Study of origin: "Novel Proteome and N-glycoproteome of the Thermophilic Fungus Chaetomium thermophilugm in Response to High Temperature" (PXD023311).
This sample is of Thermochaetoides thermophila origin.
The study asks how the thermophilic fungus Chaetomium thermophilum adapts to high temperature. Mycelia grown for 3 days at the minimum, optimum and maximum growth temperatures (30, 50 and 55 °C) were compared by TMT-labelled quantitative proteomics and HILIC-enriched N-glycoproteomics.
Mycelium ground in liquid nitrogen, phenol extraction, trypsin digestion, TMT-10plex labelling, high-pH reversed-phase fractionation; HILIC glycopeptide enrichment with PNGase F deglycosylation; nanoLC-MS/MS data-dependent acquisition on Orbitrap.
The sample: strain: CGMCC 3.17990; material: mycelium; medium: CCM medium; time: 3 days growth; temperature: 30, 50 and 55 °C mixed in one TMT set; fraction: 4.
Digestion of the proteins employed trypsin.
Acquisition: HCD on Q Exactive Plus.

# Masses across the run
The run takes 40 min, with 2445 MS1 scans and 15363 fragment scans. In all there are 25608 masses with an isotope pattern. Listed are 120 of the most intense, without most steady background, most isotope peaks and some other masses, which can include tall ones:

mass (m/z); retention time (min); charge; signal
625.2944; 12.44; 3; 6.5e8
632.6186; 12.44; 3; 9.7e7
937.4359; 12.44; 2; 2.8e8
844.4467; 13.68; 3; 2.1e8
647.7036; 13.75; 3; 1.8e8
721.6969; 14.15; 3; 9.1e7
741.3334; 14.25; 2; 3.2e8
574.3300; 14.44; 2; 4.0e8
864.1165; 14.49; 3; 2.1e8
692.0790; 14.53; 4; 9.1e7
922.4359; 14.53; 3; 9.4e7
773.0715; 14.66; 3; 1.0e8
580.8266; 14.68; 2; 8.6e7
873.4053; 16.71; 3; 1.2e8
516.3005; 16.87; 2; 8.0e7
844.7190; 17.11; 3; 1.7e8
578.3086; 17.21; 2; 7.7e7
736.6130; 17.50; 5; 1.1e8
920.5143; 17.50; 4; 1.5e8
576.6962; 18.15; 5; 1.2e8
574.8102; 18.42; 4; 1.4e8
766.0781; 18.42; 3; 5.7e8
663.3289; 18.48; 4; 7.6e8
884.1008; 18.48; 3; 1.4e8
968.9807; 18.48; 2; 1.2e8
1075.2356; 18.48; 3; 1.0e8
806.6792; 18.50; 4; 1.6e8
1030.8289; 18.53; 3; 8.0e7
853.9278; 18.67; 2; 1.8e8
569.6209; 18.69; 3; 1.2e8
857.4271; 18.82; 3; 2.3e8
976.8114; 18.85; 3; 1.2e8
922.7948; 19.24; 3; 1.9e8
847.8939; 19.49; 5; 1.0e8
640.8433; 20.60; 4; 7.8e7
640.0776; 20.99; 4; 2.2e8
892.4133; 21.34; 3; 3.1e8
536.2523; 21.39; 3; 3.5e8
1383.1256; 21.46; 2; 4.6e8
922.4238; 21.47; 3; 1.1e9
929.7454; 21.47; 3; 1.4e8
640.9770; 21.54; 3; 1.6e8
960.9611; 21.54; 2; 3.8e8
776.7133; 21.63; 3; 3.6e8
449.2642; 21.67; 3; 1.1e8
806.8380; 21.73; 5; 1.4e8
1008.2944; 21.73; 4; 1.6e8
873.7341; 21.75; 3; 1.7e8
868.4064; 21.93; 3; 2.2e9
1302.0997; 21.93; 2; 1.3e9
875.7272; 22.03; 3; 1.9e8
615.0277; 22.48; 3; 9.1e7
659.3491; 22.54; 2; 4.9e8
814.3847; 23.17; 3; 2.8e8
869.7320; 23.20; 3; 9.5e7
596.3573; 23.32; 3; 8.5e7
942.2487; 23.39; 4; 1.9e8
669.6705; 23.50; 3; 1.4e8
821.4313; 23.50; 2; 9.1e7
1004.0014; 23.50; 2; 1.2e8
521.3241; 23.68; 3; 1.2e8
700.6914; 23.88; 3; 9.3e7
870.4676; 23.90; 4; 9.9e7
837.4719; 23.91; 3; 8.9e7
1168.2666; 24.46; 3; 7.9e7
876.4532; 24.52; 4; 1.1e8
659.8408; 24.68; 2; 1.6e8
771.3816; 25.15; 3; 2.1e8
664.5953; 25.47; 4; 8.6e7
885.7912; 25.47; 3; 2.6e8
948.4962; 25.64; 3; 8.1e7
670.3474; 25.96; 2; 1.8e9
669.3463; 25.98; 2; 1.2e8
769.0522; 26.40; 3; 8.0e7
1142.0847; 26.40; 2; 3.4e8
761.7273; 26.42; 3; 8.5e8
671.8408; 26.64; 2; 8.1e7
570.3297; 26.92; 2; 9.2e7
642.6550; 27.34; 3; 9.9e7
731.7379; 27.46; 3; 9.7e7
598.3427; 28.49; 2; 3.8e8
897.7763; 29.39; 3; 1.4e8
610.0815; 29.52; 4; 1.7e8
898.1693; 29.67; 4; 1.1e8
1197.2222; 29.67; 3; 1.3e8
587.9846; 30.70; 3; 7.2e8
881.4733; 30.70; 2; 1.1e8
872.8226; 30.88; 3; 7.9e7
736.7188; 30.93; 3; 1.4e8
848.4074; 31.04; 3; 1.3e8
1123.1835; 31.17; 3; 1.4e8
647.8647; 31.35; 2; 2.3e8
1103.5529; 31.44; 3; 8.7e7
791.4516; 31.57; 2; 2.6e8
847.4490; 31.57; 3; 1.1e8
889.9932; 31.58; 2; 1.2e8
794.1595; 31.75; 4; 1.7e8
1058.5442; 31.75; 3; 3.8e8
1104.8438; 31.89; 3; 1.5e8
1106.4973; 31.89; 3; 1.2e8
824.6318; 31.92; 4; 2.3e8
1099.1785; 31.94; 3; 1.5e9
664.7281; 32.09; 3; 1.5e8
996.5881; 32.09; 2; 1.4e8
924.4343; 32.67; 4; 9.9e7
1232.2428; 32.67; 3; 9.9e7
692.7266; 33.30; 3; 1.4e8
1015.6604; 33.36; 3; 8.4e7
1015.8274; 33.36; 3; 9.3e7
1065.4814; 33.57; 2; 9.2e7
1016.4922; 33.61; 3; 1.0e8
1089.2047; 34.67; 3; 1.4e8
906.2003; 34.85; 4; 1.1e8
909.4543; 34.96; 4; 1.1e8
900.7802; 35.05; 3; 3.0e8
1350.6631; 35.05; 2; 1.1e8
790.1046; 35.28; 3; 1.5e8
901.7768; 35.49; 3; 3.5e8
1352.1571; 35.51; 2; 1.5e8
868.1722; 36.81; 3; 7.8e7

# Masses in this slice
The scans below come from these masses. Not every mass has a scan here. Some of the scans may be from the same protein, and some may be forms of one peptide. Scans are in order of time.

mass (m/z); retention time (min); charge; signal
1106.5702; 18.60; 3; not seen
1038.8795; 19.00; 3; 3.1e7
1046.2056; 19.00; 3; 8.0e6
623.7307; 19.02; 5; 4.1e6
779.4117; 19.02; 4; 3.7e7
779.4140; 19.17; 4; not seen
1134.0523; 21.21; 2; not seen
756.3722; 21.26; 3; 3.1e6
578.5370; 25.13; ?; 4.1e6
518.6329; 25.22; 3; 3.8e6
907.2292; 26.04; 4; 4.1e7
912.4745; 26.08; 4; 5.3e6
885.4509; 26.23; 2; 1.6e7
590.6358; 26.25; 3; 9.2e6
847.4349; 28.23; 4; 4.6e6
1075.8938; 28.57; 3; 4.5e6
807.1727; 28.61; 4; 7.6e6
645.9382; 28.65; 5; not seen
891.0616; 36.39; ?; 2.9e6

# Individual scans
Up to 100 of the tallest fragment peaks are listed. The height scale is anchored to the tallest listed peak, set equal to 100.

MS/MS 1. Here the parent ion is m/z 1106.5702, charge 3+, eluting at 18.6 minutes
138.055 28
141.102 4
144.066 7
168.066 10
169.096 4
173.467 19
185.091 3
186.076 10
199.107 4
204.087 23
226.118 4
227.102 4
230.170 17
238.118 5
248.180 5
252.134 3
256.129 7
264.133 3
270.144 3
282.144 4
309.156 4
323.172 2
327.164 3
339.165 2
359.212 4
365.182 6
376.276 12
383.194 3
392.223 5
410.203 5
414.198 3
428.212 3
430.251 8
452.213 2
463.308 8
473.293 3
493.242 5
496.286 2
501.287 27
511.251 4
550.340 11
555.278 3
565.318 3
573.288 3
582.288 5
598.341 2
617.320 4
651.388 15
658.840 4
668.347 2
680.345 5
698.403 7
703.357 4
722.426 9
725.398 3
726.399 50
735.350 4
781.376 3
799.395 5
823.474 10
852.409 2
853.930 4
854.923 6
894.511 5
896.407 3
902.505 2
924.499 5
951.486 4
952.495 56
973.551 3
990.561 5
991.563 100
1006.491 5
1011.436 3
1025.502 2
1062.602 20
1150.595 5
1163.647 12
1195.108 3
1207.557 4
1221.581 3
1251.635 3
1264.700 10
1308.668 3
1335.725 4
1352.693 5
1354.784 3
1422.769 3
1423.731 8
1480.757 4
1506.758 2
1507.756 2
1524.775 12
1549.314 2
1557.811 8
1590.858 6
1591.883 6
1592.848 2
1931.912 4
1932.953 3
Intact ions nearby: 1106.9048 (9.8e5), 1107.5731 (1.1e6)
Peak annotations: 138.055 = HexNAc fragment, 141.102 = internal AP-CO, 144.066 = HexNAc fragment, 168.066 = HexNAc-2H2O, 169.096 = internal AP, 186.076 = HexNAc-H2O, 199.107 = internal PT, 204.087 = HexNAc, 226.118 = internal PQ, 227.102 = internal PE, 230.170 = cleaved tag, 238.118 = internal PAS-H2O, 252.134 = internal ATP-H2O, 256.129 = internal PAS, 270.144 = internal ATP, 323.172 = internal PQP, 327.164 = internal PASA, 359.212 = b1, 376.276 = y1, 428.212 = internal PASAT, 430.251 = b2, 452.213 = internal PQPE, 463.308 = y2, 473.293 = a3, 496.286 = y8^2, 501.287 = b3, 550.340 = y3, 573.288 = internal PTTTAT, 598.341 = b4, 651.388 = y4, 698.403 = a5, 722.426 = y5, 726.399 = b5, 823.474 = y6, 894.511 = y7, 924.499 = a7, 952.495 = b7, 973.551 = y8-H2O, 991.563 = y8, 1062.602 = y9, 1150.595 = b9, 1163.647 = y10, 1195.108 = y23^2, 1251.635 = b10, 1264.700 = y11, 1335.725 = y12, 1352.693 = b11, 1422.769 = y13, 1423.731 = b12, 1506.758 = b13-H2O, 1507.756 = b13-NH3, 1524.775 = b13, 1557.811 = Y0^2, 1590.858 = y15
Matches: {"[TMT6plex]-EAAPQPEPTTTATPASATTAPATATSSK[TMT6plex] with O-linked sugar of composition HexNAc1 (+203.079 Da) (unlocalised)": 0.90}
From: GYF domain-containing protein (CTHT_0064880, G0SG34, Chaetomium thermophilum)

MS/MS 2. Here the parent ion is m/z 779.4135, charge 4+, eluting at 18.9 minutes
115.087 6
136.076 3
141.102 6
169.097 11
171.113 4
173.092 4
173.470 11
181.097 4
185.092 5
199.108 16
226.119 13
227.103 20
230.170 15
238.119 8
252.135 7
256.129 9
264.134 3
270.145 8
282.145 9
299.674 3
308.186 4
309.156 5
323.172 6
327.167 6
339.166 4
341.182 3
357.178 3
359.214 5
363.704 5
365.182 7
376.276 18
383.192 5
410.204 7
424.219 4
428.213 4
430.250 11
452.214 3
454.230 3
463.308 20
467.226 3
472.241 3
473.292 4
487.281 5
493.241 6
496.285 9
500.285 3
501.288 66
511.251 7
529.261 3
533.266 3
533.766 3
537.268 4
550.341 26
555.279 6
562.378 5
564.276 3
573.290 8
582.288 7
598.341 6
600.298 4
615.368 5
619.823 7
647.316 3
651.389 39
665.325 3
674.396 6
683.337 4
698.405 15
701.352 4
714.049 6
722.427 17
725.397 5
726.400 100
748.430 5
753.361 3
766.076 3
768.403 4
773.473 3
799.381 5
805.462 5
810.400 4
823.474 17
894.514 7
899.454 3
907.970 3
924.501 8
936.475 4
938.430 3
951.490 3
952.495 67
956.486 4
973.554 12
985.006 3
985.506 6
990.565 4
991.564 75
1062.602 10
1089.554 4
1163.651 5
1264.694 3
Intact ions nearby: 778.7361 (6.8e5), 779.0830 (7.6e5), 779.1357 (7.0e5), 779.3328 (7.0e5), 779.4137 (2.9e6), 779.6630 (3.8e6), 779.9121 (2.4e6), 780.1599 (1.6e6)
Peak annotations: 141.102 = internal AP-CO, 169.097 = internal AP, 171.113 = internal PT-CO, 173.092 = internal TA, 181.097 = internal PT-H2O, 199.108 = internal PT, 226.119 = internal PQ, 227.103 = internal PE, 230.170 = cleaved tag, 238.119 = internal PAS-H2O, 252.135 = internal ATP-H2O, 256.129 = internal PAS, 270.145 = internal ATP, 323.172 = internal PQP, 327.167 = internal PASA, 341.182 = internal ATPA, 357.178 = internal TPAS, 359.214 = b1, 376.276 = y1, 428.213 = internal PASAT, 430.250 = b2, 452.214 = internal PQPE, 463.308 = y2, 472.241 = internal PTTTA, 473.292 = a3, 487.281 = y8-H2O^2, 496.285 = y8^2, 501.288 = b3, 529.261 = internal PASATT, 550.341 = y3, 573.290 = internal PTTTAT, 598.341 = b4, 651.389 = y4, 698.405 = a5, 722.427 = y5, 726.400 = b5, 805.462 = y6-H2O, 823.474 = y6, 894.514 = y7, 924.501 = a7, 952.495 = b7, 973.554 = y8-H2O, 991.564 = y8, 1062.602 = y9, 1163.651 = y10, 1264.694 = y11
Matches: {"[TMT6plex]-EAAPQPEPTTTATPASATTAPATATSSK[TMT6plex]": 0.99}
From: GYF domain-containing protein (CTHT_0064880, G0SG34, Chaetomium thermophilum)

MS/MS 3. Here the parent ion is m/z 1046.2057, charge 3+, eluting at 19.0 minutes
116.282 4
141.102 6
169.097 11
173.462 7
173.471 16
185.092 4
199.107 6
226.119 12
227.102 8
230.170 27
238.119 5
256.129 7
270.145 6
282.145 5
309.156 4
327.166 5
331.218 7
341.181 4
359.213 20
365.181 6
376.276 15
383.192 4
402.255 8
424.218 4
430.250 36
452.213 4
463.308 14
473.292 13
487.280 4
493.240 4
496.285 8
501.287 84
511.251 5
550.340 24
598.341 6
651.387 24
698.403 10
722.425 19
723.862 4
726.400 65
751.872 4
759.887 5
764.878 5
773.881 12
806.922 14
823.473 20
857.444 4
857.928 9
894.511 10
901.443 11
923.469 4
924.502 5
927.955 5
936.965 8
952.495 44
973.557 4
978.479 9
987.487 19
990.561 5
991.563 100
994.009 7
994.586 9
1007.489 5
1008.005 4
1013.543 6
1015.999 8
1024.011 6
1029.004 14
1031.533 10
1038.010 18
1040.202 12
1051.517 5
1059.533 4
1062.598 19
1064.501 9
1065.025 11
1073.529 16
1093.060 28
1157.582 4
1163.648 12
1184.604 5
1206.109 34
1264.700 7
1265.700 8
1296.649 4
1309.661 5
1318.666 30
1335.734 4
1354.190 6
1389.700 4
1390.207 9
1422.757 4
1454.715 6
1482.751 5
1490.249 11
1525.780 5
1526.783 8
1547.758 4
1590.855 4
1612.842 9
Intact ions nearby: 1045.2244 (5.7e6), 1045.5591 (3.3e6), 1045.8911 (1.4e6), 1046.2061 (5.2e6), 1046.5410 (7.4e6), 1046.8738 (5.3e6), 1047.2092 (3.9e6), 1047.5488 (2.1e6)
Peak annotations: no ion series assigned
Matches: no peptide assigned

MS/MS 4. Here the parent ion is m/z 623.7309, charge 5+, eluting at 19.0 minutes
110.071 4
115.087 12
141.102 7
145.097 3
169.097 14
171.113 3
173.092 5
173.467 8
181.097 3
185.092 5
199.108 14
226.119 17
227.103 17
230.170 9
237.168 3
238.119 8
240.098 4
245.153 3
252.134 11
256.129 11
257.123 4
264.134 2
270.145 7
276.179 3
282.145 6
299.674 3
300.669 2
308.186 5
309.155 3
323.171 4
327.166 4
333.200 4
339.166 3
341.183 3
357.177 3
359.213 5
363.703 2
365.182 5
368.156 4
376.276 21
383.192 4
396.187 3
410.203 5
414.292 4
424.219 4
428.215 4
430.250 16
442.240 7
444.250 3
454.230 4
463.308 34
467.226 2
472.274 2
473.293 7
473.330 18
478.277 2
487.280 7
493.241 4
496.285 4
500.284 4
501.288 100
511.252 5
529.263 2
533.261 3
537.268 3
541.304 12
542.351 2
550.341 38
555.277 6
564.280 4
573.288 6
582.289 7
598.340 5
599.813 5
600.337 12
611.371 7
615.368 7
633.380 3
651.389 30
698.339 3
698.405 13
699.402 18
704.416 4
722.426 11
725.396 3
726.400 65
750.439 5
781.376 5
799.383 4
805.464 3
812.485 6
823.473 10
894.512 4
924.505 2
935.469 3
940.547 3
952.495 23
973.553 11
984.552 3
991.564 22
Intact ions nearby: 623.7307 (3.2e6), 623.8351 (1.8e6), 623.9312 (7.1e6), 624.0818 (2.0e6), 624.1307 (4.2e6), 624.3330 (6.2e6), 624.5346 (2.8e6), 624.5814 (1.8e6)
The same neutral mass as scan 2, at another charge and at about the same time. Recurring here: that scan's y2, y3, y4, y5, y6, y7, y8 and y8^2.
Peak annotations: 141.102 = internal AP-CO, 145.097 = internal TA-CO, 169.097 = internal AP, 171.113 = internal PT-CO, 173.092 = internal TA, 181.097 = internal PT-H2O, 199.108 = internal PT, 226.119 = internal PQ, 227.103 = internal PE, 230.170 = cleaved tag, 238.119 = internal PAS-H2O, 252.134 = internal ATP-H2O, 256.129 = internal PAS, 270.145 = internal ATP, 323.171 = internal PQP, 327.166 = internal PASA, 341.183 = internal ATPA, 357.177 = internal TPAS, 359.213 = b1, 376.276 = y1, 428.215 = internal PASAT, 430.250 = b2, 463.308 = y2, 473.293 = a3, 487.280 = y8-H2O^2, 496.285 = y8^2, 501.288 = b3, 529.263 = internal PASATT, 550.341 = y3, 573.288 = internal PTTTAT, 598.340 = b4, 633.380 = y4-H2O, 651.389 = y4, 698.405 = a5, 704.416 = y5-H2O, 722.426 = y5, 726.400 = b5, 805.464 = y6-H2O, 823.473 = y6, 894.512 = y7, 924.505 = a7, 935.469 = b7-NH3, 952.495 = b7, 973.553 = y8-H2O, 991.564 = y8
Matches: {"[TMT6plex]-EAAPQPEPTTTATPASATTAPATATSSK[TMT6plex]": 0.99}
From: GYF domain-containing protein (CTHT_0064880, G0SG34, Chaetomium thermophilum)

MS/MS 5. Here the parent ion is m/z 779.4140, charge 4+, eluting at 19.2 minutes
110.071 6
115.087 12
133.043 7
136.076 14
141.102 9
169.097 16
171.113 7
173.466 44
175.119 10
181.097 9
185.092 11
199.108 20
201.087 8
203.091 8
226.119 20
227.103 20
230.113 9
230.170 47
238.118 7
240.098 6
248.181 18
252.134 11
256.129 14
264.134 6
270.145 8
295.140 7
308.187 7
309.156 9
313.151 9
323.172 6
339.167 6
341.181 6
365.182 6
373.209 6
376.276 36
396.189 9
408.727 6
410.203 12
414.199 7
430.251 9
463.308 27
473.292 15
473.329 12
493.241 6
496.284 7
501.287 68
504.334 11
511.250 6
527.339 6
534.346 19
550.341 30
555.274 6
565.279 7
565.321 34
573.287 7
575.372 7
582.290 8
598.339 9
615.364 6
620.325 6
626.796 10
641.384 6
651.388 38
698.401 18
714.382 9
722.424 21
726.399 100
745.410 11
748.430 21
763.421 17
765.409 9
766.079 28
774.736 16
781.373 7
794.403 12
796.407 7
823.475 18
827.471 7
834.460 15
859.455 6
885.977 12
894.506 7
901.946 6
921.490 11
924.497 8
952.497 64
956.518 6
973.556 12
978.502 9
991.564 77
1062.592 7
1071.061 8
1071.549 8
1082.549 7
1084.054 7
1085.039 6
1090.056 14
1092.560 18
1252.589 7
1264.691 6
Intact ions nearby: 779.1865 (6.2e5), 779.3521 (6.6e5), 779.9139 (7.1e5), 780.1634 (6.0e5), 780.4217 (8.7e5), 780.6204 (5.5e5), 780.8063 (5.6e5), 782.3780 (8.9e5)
Same precursor as scan 2 and at about the same time. The peaks in common include scan 2's y4, y5, y6, y7, y8, y8^2, y9 and y11.
Peak annotations: 230.113 = internal ASA, 230.170 = cleaved tag, 238.118 = internal PAS-H2O, 252.134 = internal ATP-H2O, 256.129 = internal PAS, 270.145 = internal ATP, 323.172 = internal PQP, 341.181 = internal ATPA, 376.276 = y1, 430.251 = b2, 463.308 = y2, 473.292 = a3, 496.284 = y8^2, 501.287 = b3, 550.341 = y3, 573.287 = internal PTTTAT, 598.339 = b4, 651.388 = y4, 698.401 = a5, 722.424 = y5, 726.399 = b5, 823.475 = y6, 894.506 = y7, 924.497 = a7, 952.497 = b7, 973.556 = y8-H2O, 991.564 = y8, 1062.592 = y9, 1264.691 = y11
Matches: {"[TMT6plex]-EAAPQPEPTTTATPASATTAPATATSSK[TMT6plex]": 0.99}
From: GYF domain-containing protein (CTHT_0064880, G0SG34, Chaetomium thermophilum)

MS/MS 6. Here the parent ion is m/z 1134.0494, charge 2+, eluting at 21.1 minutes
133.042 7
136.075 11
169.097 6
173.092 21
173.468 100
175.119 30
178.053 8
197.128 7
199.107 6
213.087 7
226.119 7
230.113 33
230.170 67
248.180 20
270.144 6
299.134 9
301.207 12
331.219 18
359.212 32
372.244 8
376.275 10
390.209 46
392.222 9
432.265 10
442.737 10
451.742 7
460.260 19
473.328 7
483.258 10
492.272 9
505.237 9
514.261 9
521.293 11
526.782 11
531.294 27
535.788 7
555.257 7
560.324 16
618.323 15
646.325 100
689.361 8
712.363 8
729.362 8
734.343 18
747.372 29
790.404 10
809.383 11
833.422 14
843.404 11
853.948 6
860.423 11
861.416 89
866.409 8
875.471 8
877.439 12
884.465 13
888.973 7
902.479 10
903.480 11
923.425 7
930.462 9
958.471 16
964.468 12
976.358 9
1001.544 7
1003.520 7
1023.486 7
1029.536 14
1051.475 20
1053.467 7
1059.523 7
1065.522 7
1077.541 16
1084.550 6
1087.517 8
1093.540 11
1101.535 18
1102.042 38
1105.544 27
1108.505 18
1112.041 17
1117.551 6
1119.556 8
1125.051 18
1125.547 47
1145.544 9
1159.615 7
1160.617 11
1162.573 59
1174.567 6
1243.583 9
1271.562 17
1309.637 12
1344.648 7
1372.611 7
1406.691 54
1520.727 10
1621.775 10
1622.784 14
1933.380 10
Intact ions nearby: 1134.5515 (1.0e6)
Peak annotations: 173.092 = internal TA, 175.119 = y1, 199.107 = internal PT, 230.170 = cleaved tag, 270.144 = internal PTA, 331.219 = a1, 359.212 = b1, 432.265 = a2, 460.260 = b2, 514.261 = y5-NH3, 531.294 = b3, 618.323 = y6, 646.325 = b4, 689.361 = y7, 729.362 = b5-H2O, 747.372 = b5, 790.404 = y8, 833.422 = a6, 843.404 = b6-H2O, 860.423 = y9-NH3, 861.416 = b6, 877.439 = y9, 958.471 = b7, 964.468 = y10, 1065.522 = y11, 1077.541 = a8, 1087.517 = b8-H2O, 1105.544 = b8, 1125.051 = precursor-H2O^2, 1125.547 = precursor-NH3^2, 1145.544 = y12-NH3, 1162.573 = y12, 1309.637 = y13, 1406.691 = y14, 1520.727 = y15, 1621.775 = y16, 1622.784 = y16 iso1
Matches: {"[TMT6plex]-ETADTNPFPTSSTASPTASR": 0.99}
From: GYF domain-containing protein (CTHT_0064880, G0SG34, Chaetomium thermophilum)

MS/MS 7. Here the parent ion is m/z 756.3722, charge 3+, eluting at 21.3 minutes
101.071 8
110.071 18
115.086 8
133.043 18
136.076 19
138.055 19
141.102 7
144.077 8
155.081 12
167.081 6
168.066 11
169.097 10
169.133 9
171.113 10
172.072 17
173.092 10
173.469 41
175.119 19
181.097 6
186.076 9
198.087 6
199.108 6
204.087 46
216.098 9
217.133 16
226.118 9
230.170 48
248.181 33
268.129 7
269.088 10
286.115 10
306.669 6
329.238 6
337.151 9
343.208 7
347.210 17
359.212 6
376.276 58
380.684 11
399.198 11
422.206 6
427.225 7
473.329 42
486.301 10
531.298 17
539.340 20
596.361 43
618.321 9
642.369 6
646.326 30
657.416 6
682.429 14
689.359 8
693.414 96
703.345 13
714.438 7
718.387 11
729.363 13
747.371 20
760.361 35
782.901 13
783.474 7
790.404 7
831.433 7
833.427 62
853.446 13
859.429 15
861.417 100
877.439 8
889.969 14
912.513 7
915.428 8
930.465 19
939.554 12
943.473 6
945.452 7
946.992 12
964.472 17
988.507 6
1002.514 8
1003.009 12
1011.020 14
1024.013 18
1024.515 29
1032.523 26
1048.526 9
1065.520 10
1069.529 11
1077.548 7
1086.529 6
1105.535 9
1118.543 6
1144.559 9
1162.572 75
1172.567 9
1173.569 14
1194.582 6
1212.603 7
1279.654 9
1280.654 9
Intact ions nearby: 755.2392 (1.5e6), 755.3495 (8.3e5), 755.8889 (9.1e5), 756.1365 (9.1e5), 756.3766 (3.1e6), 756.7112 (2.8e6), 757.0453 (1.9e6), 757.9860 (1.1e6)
Same neutral mass as scan 6, in a different charge state and at about the same time. Shared peaks include scan 6's y1, y6, y7, y8, y9, y10, y11 and y12.
Peak annotations: 175.119 = y1, 230.170 = cleaved tag, 359.212 = b1, 531.298 = b3, 618.321 = y6, 646.326 = b4, 689.359 = y7, 729.363 = b5-H2O, 747.371 = b5, 790.404 = y8, 833.427 = a6, 859.429 = y9-H2O, 861.417 = b6, 877.439 = y9, 964.472 = y10, 1065.520 = y11, 1077.548 = a8, 1105.535 = b8, 1144.559 = y12-H2O, 1162.572 = y12
Matches: {"[TMT6plex]-ETADTNPFPTSSTASPTASR": 0.99}
From: GYF domain-containing protein (CTHT_0064880, G0SG34, Chaetomium thermophilum)

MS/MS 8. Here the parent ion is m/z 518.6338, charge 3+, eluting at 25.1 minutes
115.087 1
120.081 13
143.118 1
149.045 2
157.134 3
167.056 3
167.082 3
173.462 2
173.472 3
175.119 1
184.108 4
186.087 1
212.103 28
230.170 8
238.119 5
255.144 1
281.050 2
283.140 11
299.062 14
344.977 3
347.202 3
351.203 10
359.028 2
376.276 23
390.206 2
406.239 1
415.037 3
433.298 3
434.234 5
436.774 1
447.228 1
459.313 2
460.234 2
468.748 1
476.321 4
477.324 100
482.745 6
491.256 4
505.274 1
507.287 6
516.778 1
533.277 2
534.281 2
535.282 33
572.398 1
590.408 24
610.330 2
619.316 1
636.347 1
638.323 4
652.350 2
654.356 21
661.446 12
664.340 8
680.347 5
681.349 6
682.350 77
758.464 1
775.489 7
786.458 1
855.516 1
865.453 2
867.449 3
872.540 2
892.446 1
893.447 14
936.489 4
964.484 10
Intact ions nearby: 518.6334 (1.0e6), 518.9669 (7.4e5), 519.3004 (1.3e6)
Peak annotations: 230.170 = cleaved tag, 376.276 = y1, 459.313 = y2-H2O, 477.324 = y2, 572.398 = y3-H2O, 590.408 = y3, 661.446 = y4
Matches: {"[TMT6plex]-NSPTYTALTK[TMT6plex]": 0.90}
From: S-adenosyl-L-methionine-dependent tRNA 4-demethylwyosine synthase (CTHT_0034610, G0S6E3, Chaetomium thermophilum)

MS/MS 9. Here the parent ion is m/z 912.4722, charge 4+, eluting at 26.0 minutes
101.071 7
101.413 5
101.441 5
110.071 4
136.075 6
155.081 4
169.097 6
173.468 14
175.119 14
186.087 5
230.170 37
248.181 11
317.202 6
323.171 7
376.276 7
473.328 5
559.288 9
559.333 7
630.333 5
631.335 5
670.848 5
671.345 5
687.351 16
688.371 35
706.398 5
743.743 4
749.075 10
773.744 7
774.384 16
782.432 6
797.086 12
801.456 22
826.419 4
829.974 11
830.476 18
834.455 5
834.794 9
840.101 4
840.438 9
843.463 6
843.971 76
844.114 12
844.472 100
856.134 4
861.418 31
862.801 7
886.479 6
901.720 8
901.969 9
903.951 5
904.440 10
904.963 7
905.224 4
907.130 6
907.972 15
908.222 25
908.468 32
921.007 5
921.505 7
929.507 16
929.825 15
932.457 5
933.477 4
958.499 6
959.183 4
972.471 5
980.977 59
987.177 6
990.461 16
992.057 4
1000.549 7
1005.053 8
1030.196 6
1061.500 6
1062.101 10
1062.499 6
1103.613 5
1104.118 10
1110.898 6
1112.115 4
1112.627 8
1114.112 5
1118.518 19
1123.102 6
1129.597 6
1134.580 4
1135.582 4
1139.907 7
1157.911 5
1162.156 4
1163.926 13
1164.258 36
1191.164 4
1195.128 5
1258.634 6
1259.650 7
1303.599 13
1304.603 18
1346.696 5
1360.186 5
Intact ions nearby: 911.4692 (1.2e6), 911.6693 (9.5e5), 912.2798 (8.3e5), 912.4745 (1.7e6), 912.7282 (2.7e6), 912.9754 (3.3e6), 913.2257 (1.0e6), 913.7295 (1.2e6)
Peak annotations: no ion series assigned
Matches: no reliable match

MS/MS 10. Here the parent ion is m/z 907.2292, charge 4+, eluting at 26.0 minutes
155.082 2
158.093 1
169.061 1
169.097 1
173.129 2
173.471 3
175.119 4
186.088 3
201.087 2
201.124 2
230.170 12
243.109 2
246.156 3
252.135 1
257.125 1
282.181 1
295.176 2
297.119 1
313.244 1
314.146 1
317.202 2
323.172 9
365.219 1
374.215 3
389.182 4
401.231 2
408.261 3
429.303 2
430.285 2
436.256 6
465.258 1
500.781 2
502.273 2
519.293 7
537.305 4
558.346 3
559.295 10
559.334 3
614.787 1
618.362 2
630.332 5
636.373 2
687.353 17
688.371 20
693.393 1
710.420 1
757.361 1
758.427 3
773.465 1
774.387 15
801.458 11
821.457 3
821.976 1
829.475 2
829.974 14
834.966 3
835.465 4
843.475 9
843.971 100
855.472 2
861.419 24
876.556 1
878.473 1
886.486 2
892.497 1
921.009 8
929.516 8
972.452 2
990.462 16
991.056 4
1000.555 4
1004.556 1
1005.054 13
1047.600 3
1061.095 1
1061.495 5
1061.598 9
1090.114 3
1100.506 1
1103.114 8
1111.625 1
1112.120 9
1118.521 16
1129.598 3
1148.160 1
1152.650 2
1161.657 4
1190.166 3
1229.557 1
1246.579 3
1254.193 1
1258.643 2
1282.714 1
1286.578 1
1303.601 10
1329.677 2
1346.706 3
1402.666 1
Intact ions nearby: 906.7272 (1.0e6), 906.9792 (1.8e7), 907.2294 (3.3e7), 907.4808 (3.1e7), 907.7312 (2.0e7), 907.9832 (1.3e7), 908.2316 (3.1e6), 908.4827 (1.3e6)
Peak annotations: 155.082 = internal PG, 158.093 = y1-NH3, 169.097 = internal PA, 173.129 = internal TV-CO, 175.119 = y1, 186.088 = internal GQ, 201.087 = internal AE, 201.124 = internal TV, 230.170 = cleaved tag, 243.109 = internal GQG, 246.156 = y2, 252.135 = internal PGP, 257.125 = internal QQ, 282.181 = internal PAI, 314.146 = internal GQQ, 317.202 = b1, 323.172 = internal PGPA, 374.215 = y3, 429.303 = internal AK[TMT6plex], 430.285 = b2, 436.256 = internal PGPAI, 502.273 = y4, 537.305 = internal PGPAIT, 558.346 = internal EAK[TMT6plex], 559.295 = y5, 559.334 = b3, 614.787 = y13-H2O^2, 630.332 = y6, 687.353 = y7, 688.371 = b4, 757.361 = y8-NH3, 773.465 = a5, 774.387 = y8, 801.458 = b5, 834.966 = b11-H2O^2, 835.465 = b11-NH3^2, 843.971 = b11^2, 861.419 = y9, 892.497 = b12^2, 921.009 = b13^2, 929.516 = b6, 972.452 = y10-H2O, 990.462 = y10, 1000.555 = b7, 1005.054 = b15^2, 1061.495 = y11, 1061.598 = b16^2, 1100.506 = y12-H2O, 1103.114 = b17-H2O^2, 1112.120 = b17^2, 1118.521 = y12, 1129.598 = b8, 1152.650 = b18-H2O^2, 1161.657 = b18^2, 1190.166 = b19^2, 1229.557 = y13-NH3, 1246.579 = y13, 1254.193 = b20^2, 1258.643 = b9, 1282.714 = b21^2, 1286.578 = y14-NH3, 1303.601 = y14, 1329.677 = b10, 1402.666 = y15
Matches: {"[TMT6plex]-SLEEIQAEEAK[TMT6plex]PGPAITVGQGAESSGAGQQAR picked at isotope +1": 0.99}
From: C2H2-type domain-containing protein (CTHT_0063690, G0SEG7, Chaetomium thermophilum)

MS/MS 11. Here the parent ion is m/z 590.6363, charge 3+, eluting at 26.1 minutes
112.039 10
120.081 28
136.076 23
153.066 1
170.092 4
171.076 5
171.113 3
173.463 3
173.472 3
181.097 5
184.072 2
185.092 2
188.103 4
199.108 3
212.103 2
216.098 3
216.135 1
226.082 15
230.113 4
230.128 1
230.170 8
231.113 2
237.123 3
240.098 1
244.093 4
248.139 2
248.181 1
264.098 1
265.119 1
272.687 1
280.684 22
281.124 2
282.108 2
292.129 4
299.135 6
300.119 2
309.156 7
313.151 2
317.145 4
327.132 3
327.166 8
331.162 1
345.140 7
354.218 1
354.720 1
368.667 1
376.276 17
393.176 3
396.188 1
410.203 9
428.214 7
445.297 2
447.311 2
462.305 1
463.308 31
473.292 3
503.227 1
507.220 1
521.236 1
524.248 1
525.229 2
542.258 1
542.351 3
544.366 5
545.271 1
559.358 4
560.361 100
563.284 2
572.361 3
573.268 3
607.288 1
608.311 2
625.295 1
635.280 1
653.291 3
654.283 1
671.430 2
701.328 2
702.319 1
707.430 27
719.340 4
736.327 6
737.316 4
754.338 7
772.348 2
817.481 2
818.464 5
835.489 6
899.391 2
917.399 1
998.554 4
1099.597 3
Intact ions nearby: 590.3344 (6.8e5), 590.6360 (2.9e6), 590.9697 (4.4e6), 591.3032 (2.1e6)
Peak annotations: 120.081 = Imm-F, 136.076 = Imm-Y, 171.113 = internal TP-CO, 181.097 = internal TP-H2O, 185.092 = internal PS, 199.108 = internal TP, 212.103 = internal TQ-H2O, 216.098 = a2, 226.082 = b2-H2O, 230.113 = internal TQ, 230.170 = cleaved tag, 237.123 = internal TY-CO, 244.093 = b2, 265.119 = internal TY, 280.684 = y3^2, 292.129 = internal YQ, 309.156 = internal PTQ-H2O, 313.151 = internal NTP, 317.145 = a3, 327.132 = b3-H2O, 327.166 = internal PTQ, 331.162 = internal TQT, 345.140 = b3, 354.218 = y4^2, 376.276 = y1, 393.176 = internal QTY, 428.214 = internal TPTQ, 445.297 = y2-H2O, 463.308 = y2, 521.236 = internal QTYQ, 525.229 = b5-H2O, 542.351 = y3-H2O, 560.361 = y3, 653.291 = b6-H2O, 707.430 = y4, 719.340 = internal PTQTYQ, 754.338 = b7-H2O, 772.348 = b7, 817.481 = y5-H2O, 818.464 = y5-NH3, 835.489 = y5, 917.399 = b8-H2O, 998.554 = y6, 1099.597 = y7
Matches: {"[Acetyl]-SNTPTQTYQFPSK[TMT6plex]": 0.99}
From: NADH-ubiquinone oxidoreductase-like protein (CTHT_0011100, G0S0S8, Chaetomium thermophilum)

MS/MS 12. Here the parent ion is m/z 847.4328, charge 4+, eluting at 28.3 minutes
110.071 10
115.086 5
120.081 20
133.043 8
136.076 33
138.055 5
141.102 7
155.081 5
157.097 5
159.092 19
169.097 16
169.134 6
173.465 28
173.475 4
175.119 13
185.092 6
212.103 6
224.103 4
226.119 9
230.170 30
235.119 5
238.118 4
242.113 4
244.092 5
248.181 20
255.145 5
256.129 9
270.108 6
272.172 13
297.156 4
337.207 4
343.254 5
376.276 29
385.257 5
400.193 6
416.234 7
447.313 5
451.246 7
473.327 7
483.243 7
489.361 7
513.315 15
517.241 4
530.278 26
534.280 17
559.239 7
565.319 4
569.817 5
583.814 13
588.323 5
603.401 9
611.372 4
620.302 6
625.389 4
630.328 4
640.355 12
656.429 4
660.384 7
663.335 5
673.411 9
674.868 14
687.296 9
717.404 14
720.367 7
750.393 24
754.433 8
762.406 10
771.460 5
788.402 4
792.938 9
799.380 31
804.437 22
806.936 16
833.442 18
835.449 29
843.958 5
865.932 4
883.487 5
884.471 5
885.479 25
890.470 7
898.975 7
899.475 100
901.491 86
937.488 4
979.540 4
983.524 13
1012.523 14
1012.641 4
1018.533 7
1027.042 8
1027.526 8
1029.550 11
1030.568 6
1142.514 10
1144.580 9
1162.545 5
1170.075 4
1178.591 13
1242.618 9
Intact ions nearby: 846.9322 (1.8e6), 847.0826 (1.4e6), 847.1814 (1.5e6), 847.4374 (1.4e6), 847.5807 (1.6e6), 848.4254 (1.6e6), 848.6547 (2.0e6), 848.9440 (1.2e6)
Peak annotations: 120.081 = Imm-F, 141.102 = internal PA-CO, 155.081 = internal PG, 157.097 = internal PS-CO, 169.097 = internal PA, 175.119 = y1, 185.092 = internal PS, 212.103 = internal NP, 224.103 = internal PSG-H2O, 226.119 = internal QP, 230.170 = cleaved tag, 238.118 = internal PAS-H2O, 242.113 = internal PSG, 244.092 = internal EN, 255.145 = y2-NH3, 256.129 = internal PAS, 270.108 = internal PGD, 272.172 = y2, 297.156 = internal QPA, 385.257 = y3, 416.234 = b2, 451.246 = y9^2, 513.315 = y5, 517.241 = internal PSGFGA, 530.278 = b3, 559.239 = internal PASSTD, 588.323 = internal DDK[TMT6plex], 656.429 = internal K[TMT6plex]LGQ, 660.384 = y6, 717.404 = y7, 750.393 = b10^2, 799.380 = b6, 804.437 = y8, 806.936 = b11^2, 835.449 = b12^2, 883.487 = y9-H2O, 884.471 = y9-NH3, 885.479 = y9-NH3 iso1, 890.470 = b13-H2O^2, 899.475 = b13^2, 901.491 = y9, 983.524 = b15^2, 1012.523 = y10-NH3, 1027.042 = b16^2, 1029.550 = y10, 1142.514 = b9, 1144.580 = y11, 1170.075 = b19-NH3^2, 1178.591 = b19^2, 1242.618 = b20^2
Matches: {"[TMT6plex]-GENPGDLDDK[TMT6plex]LGQPASSTDQPSGFGALPR picked at isotope +2": 0.99}
From: GYF domain-containing protein (CTHT_0064880, G0SG34, Chaetomium thermophilum)

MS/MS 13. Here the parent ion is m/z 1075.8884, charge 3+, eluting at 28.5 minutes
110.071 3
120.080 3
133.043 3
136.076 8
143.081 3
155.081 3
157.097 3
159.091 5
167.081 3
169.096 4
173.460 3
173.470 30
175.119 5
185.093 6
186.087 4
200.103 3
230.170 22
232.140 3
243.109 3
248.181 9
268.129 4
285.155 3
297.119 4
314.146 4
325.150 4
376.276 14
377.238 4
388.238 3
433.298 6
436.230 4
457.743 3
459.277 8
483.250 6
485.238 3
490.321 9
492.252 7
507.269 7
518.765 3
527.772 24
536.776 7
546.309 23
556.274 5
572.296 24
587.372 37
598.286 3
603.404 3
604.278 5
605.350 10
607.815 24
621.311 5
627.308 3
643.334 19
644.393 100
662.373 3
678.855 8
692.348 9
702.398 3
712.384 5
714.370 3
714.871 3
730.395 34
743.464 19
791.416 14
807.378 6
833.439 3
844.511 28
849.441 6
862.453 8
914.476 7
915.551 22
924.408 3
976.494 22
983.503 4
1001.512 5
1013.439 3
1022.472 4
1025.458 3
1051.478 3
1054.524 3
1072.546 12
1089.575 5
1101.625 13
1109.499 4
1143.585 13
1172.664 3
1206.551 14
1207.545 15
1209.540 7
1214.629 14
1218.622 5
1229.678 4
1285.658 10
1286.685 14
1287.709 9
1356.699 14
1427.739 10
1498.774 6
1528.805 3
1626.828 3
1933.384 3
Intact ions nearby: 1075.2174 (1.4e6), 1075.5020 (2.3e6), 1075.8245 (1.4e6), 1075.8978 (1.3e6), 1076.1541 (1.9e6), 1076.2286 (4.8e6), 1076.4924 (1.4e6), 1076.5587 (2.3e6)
Peak annotations: 143.081 = internal AA, 155.081 = internal GP, 157.097 = internal VG, 159.091 = Imm-W, 167.081 = internal SP-H2O, 185.093 = internal SP, 186.087 = internal AN, 200.103 = internal AQ, 230.170 = cleaved tag, 243.109 = internal NQ, 285.155 = internal AAAA, 314.146 = internal QAN, 376.276 = y1, 388.238 = b2, 433.298 = y2, 459.277 = b3, 485.238 = internal PSSAAA, 490.321 = y3, 546.309 = b4, 587.372 = y4, 644.393 = y5, 702.398 = a6, 712.384 = b6-H2O, 730.395 = b6, 743.464 = y6, 791.416 = y15-H2O^2, 844.511 = y7, 914.476 = b8, 915.551 = y8, 983.503 = b9-H2O, 1001.512 = b9, 1072.546 = b10, 1101.625 = y9, 1143.585 = b11, 1172.664 = y10, 1214.629 = b12, 1229.678 = y11, 1285.658 = b13, 1356.699 = b14, 1427.739 = b15, 1498.774 = b16, 1528.805 = y14, 1626.828 = b17
Matches: {"[TMT6plex]-GTASPSPSSAAAAAAAQANQGGAWATVGPGGK[TMT6plex]": 0.90}
From: GYF domain-containing protein (CTHT_0064880, G0SG34, Chaetomium thermophilum)

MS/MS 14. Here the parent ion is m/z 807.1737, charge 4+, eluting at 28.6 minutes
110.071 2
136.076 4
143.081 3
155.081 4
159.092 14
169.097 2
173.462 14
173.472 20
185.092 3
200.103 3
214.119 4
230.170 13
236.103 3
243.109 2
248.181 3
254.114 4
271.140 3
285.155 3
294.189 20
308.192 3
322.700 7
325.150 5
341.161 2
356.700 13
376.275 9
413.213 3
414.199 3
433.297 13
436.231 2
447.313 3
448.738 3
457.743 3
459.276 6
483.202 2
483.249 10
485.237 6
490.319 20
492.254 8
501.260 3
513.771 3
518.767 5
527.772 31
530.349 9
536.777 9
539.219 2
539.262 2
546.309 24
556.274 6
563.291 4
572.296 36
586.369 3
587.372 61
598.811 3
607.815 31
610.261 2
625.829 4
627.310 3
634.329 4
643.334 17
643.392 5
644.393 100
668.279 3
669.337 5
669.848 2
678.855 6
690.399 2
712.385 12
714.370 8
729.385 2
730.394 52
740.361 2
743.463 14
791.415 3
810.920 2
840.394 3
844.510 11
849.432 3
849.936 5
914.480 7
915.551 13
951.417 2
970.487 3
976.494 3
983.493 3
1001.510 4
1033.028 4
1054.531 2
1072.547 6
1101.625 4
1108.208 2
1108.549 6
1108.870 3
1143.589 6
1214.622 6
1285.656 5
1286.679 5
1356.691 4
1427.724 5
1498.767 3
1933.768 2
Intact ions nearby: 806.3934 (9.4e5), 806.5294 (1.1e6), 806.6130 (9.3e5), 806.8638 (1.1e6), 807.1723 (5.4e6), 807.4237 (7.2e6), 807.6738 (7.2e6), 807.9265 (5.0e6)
The same neutral mass as scan 13, in a different charge state and at about the same time. Recurring here: scan 13's y2, y3, y4, y5, y6, y7, y8 and y9.
Peak annotations: 143.081 = internal AA, 155.081 = internal GP, 159.092 = Imm-W, 185.092 = internal SP, 200.103 = internal AQ, 214.119 = internal AAA, 230.170 = cleaved tag, 243.109 = internal NQ, 271.140 = internal AAQ, 285.155 = internal AAAA, 294.189 = y4^2, 322.700 = y5^2, 376.275 = y1, 414.199 = internal PSSAA, 433.297 = y2, 459.276 = b3, 485.237 = internal PSSAAA, 490.319 = y3, 546.309 = b4, 587.372 = y4, 644.393 = y5, 712.385 = b6-H2O, 730.394 = b6, 743.463 = y6, 791.415 = y15-H2O^2, 844.510 = y7, 914.480 = b8, 915.551 = y8, 983.493 = b9-H2O, 1001.510 = b9, 1054.531 = b10-H2O, 1072.547 = b10, 1101.625 = y9, 1143.589 = b11, 1214.622 = b12, 1285.656 = b13, 1356.691 = b14, 1427.724 = b15, 1498.767 = b16
Matches: {"[TMT6plex]-GTASPSPSSAAAAAAAQANQGGAWATVGPGGK[TMT6plex]": 0.99}
From: GYF domain-containing protein (CTHT_0064880, G0SG34, Chaetomium thermophilum)

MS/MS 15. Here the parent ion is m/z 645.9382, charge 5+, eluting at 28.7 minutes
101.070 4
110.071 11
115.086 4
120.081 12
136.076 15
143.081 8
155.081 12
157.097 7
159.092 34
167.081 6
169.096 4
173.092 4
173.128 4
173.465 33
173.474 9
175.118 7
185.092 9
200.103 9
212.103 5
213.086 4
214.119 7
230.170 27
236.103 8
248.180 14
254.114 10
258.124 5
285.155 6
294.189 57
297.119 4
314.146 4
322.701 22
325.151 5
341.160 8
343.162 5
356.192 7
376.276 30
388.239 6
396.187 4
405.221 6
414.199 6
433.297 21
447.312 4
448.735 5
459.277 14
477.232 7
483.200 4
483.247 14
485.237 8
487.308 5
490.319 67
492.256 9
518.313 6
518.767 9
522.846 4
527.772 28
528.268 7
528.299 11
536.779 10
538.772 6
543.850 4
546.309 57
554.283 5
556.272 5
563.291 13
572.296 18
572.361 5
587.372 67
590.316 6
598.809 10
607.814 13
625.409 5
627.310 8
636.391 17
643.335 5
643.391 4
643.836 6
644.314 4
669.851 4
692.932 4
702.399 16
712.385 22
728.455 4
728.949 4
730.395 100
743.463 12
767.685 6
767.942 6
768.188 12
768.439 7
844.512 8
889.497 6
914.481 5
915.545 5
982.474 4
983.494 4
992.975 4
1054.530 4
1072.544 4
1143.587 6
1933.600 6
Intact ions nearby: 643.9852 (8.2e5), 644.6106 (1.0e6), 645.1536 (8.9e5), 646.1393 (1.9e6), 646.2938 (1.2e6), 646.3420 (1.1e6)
Same neutral mass as scan 14, in a different charge state and at about the same time. Shared peaks include scan 14's y2, y3, y4, y4^2, y5^2, y6, y7 and y8.
Peak annotations: 101.070 = Imm-Q, 115.086 = internal AA-CO, 143.081 = internal AA, 155.081 = internal GP, 157.097 = internal VG, 159.092 = Imm-W, 167.081 = internal SP-H2O, 173.092 = internal TA, 185.092 = internal SP, 200.103 = internal AQ, 212.103 = internal GPG, 214.119 = internal AAA, 230.170 = cleaved tag, 258.124 = internal AW, 285.155 = internal AAAA, 294.189 = y4^2, 314.146 = internal QAN, 322.701 = y5^2, 343.162 = internal ASPS, 376.276 = y1, 388.239 = b2, 414.199 = internal PSSAA, 433.297 = y2, 459.277 = b3, 485.237 = internal PSSAAA, 490.319 = y3, 518.313 = a4, 528.299 = b4-H2O, 546.309 = b4, 554.283 = y29^5, 587.372 = y4, 702.399 = a6, 712.385 = b6-H2O, 730.395 = b6, 743.463 = y6, 844.512 = y7, 914.481 = b8, 915.545 = y8, 983.494 = b9-H2O, 1054.530 = b10-H2O, 1072.544 = b10, 1143.587 = b11
Matches: {"[TMT6plex]-GTASPSPSSAAAAAAAQANQGGAWATVGPGGK[TMT6plex]": 0.90}
From: GYF domain-containing protein (CTHT_0064880, G0SG34, Chaetomium thermophilum)

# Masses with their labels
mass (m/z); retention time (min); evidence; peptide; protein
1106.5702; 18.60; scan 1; [TMT6plex]-EAAPQPEPTTTATPASATTAPATATSSK[TMT6plex], carrying O-linked sugar of composition HexNAc1 (+203.079 Da) at an undetermined site; GYF domain-containing protein (G0SG34)
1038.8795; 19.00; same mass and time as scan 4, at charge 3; [TMT6plex]-EAAPQPEPTTTATPASATTAPATATSSK[TMT6plex]; GYF domain-containing protein (G0SG34)
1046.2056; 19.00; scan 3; no label; -
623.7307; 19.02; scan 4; [TMT6plex]-EAAPQPEPTTTATPASATTAPATATSSK[TMT6plex]; GYF domain-containing protein (G0SG34)
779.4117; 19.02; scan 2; [TMT6plex]-EAAPQPEPTTTATPASATTAPATATSSK[TMT6plex]; GYF domain-containing protein (G0SG34)
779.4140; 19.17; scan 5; [TMT6plex]-EAAPQPEPTTTATPASATTAPATATSSK[TMT6plex]; GYF domain-containing protein (G0SG34)
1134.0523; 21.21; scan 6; [TMT6plex]-ETADTNPFPTSSTASPTASR; GYF domain-containing protein (G0SG34)
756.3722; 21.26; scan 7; [TMT6plex]-ETADTNPFPTSSTASPTASR; GYF domain-containing protein (G0SG34)
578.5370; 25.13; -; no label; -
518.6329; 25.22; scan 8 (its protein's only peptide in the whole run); [TMT6plex]-NSPTYTALTK[TMT6plex]; S-adenosyl-L-methionine-dependent tRNA 4-demethylwyosine synthase (G0S6E3) (rests on one peptide)
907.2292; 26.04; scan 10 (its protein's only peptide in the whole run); [TMT6plex]-SLEEIQAEEAK[TMT6plex]PGPAITVGQGAESSGAGQQAR picked at isotope +1; C2H2-type domain-containing protein (G0SEG7) (rests on one peptide)
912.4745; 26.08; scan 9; no label; -
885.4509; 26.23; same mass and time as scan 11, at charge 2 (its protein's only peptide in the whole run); [Acetyl]-SNTPTQTYQFPSK[TMT6plex]; NADH-ubiquinone oxidoreductase-like protein (G0S0S8) (rests on one peptide)
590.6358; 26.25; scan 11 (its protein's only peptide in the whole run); [Acetyl]-SNTPTQTYQFPSK[TMT6plex]; NADH-ubiquinone oxidoreductase-like protein (G0S0S8) (rests on one peptide)
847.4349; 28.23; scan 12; [TMT6plex]-GENPGDLDDK[TMT6plex]LGQPASSTDQPSGFGALPR picked at isotope +2; GYF domain-containing protein (G0SG34)
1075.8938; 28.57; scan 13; [TMT6plex]-GTASPSPSSAAAAAAAQANQGGAWATVGPGGK[TMT6plex]; GYF domain-containing protein (G0SG34)
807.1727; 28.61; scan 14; [TMT6plex]-GTASPSPSSAAAAAAAQANQGGAWATVGPGGK[TMT6plex]; GYF domain-containing protein (G0SG34)
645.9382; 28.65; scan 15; [TMT6plex]-GTASPSPSSAAAAAAAQANQGGAWATVGPGGK[TMT6plex]; GYF domain-containing protein (G0SG34)
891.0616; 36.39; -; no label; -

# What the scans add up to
- Scans 1, 2, 4, 5, 6, 7, 12, 13, 14 and 15: 4 peptides of GYF domain-containing protein (CTHT_0064880, G0SG34, Chaetomium thermophilum). These scans cover residues 252-271, 476-504, 1060-1087 and 1309-1340 of its 1505 residues.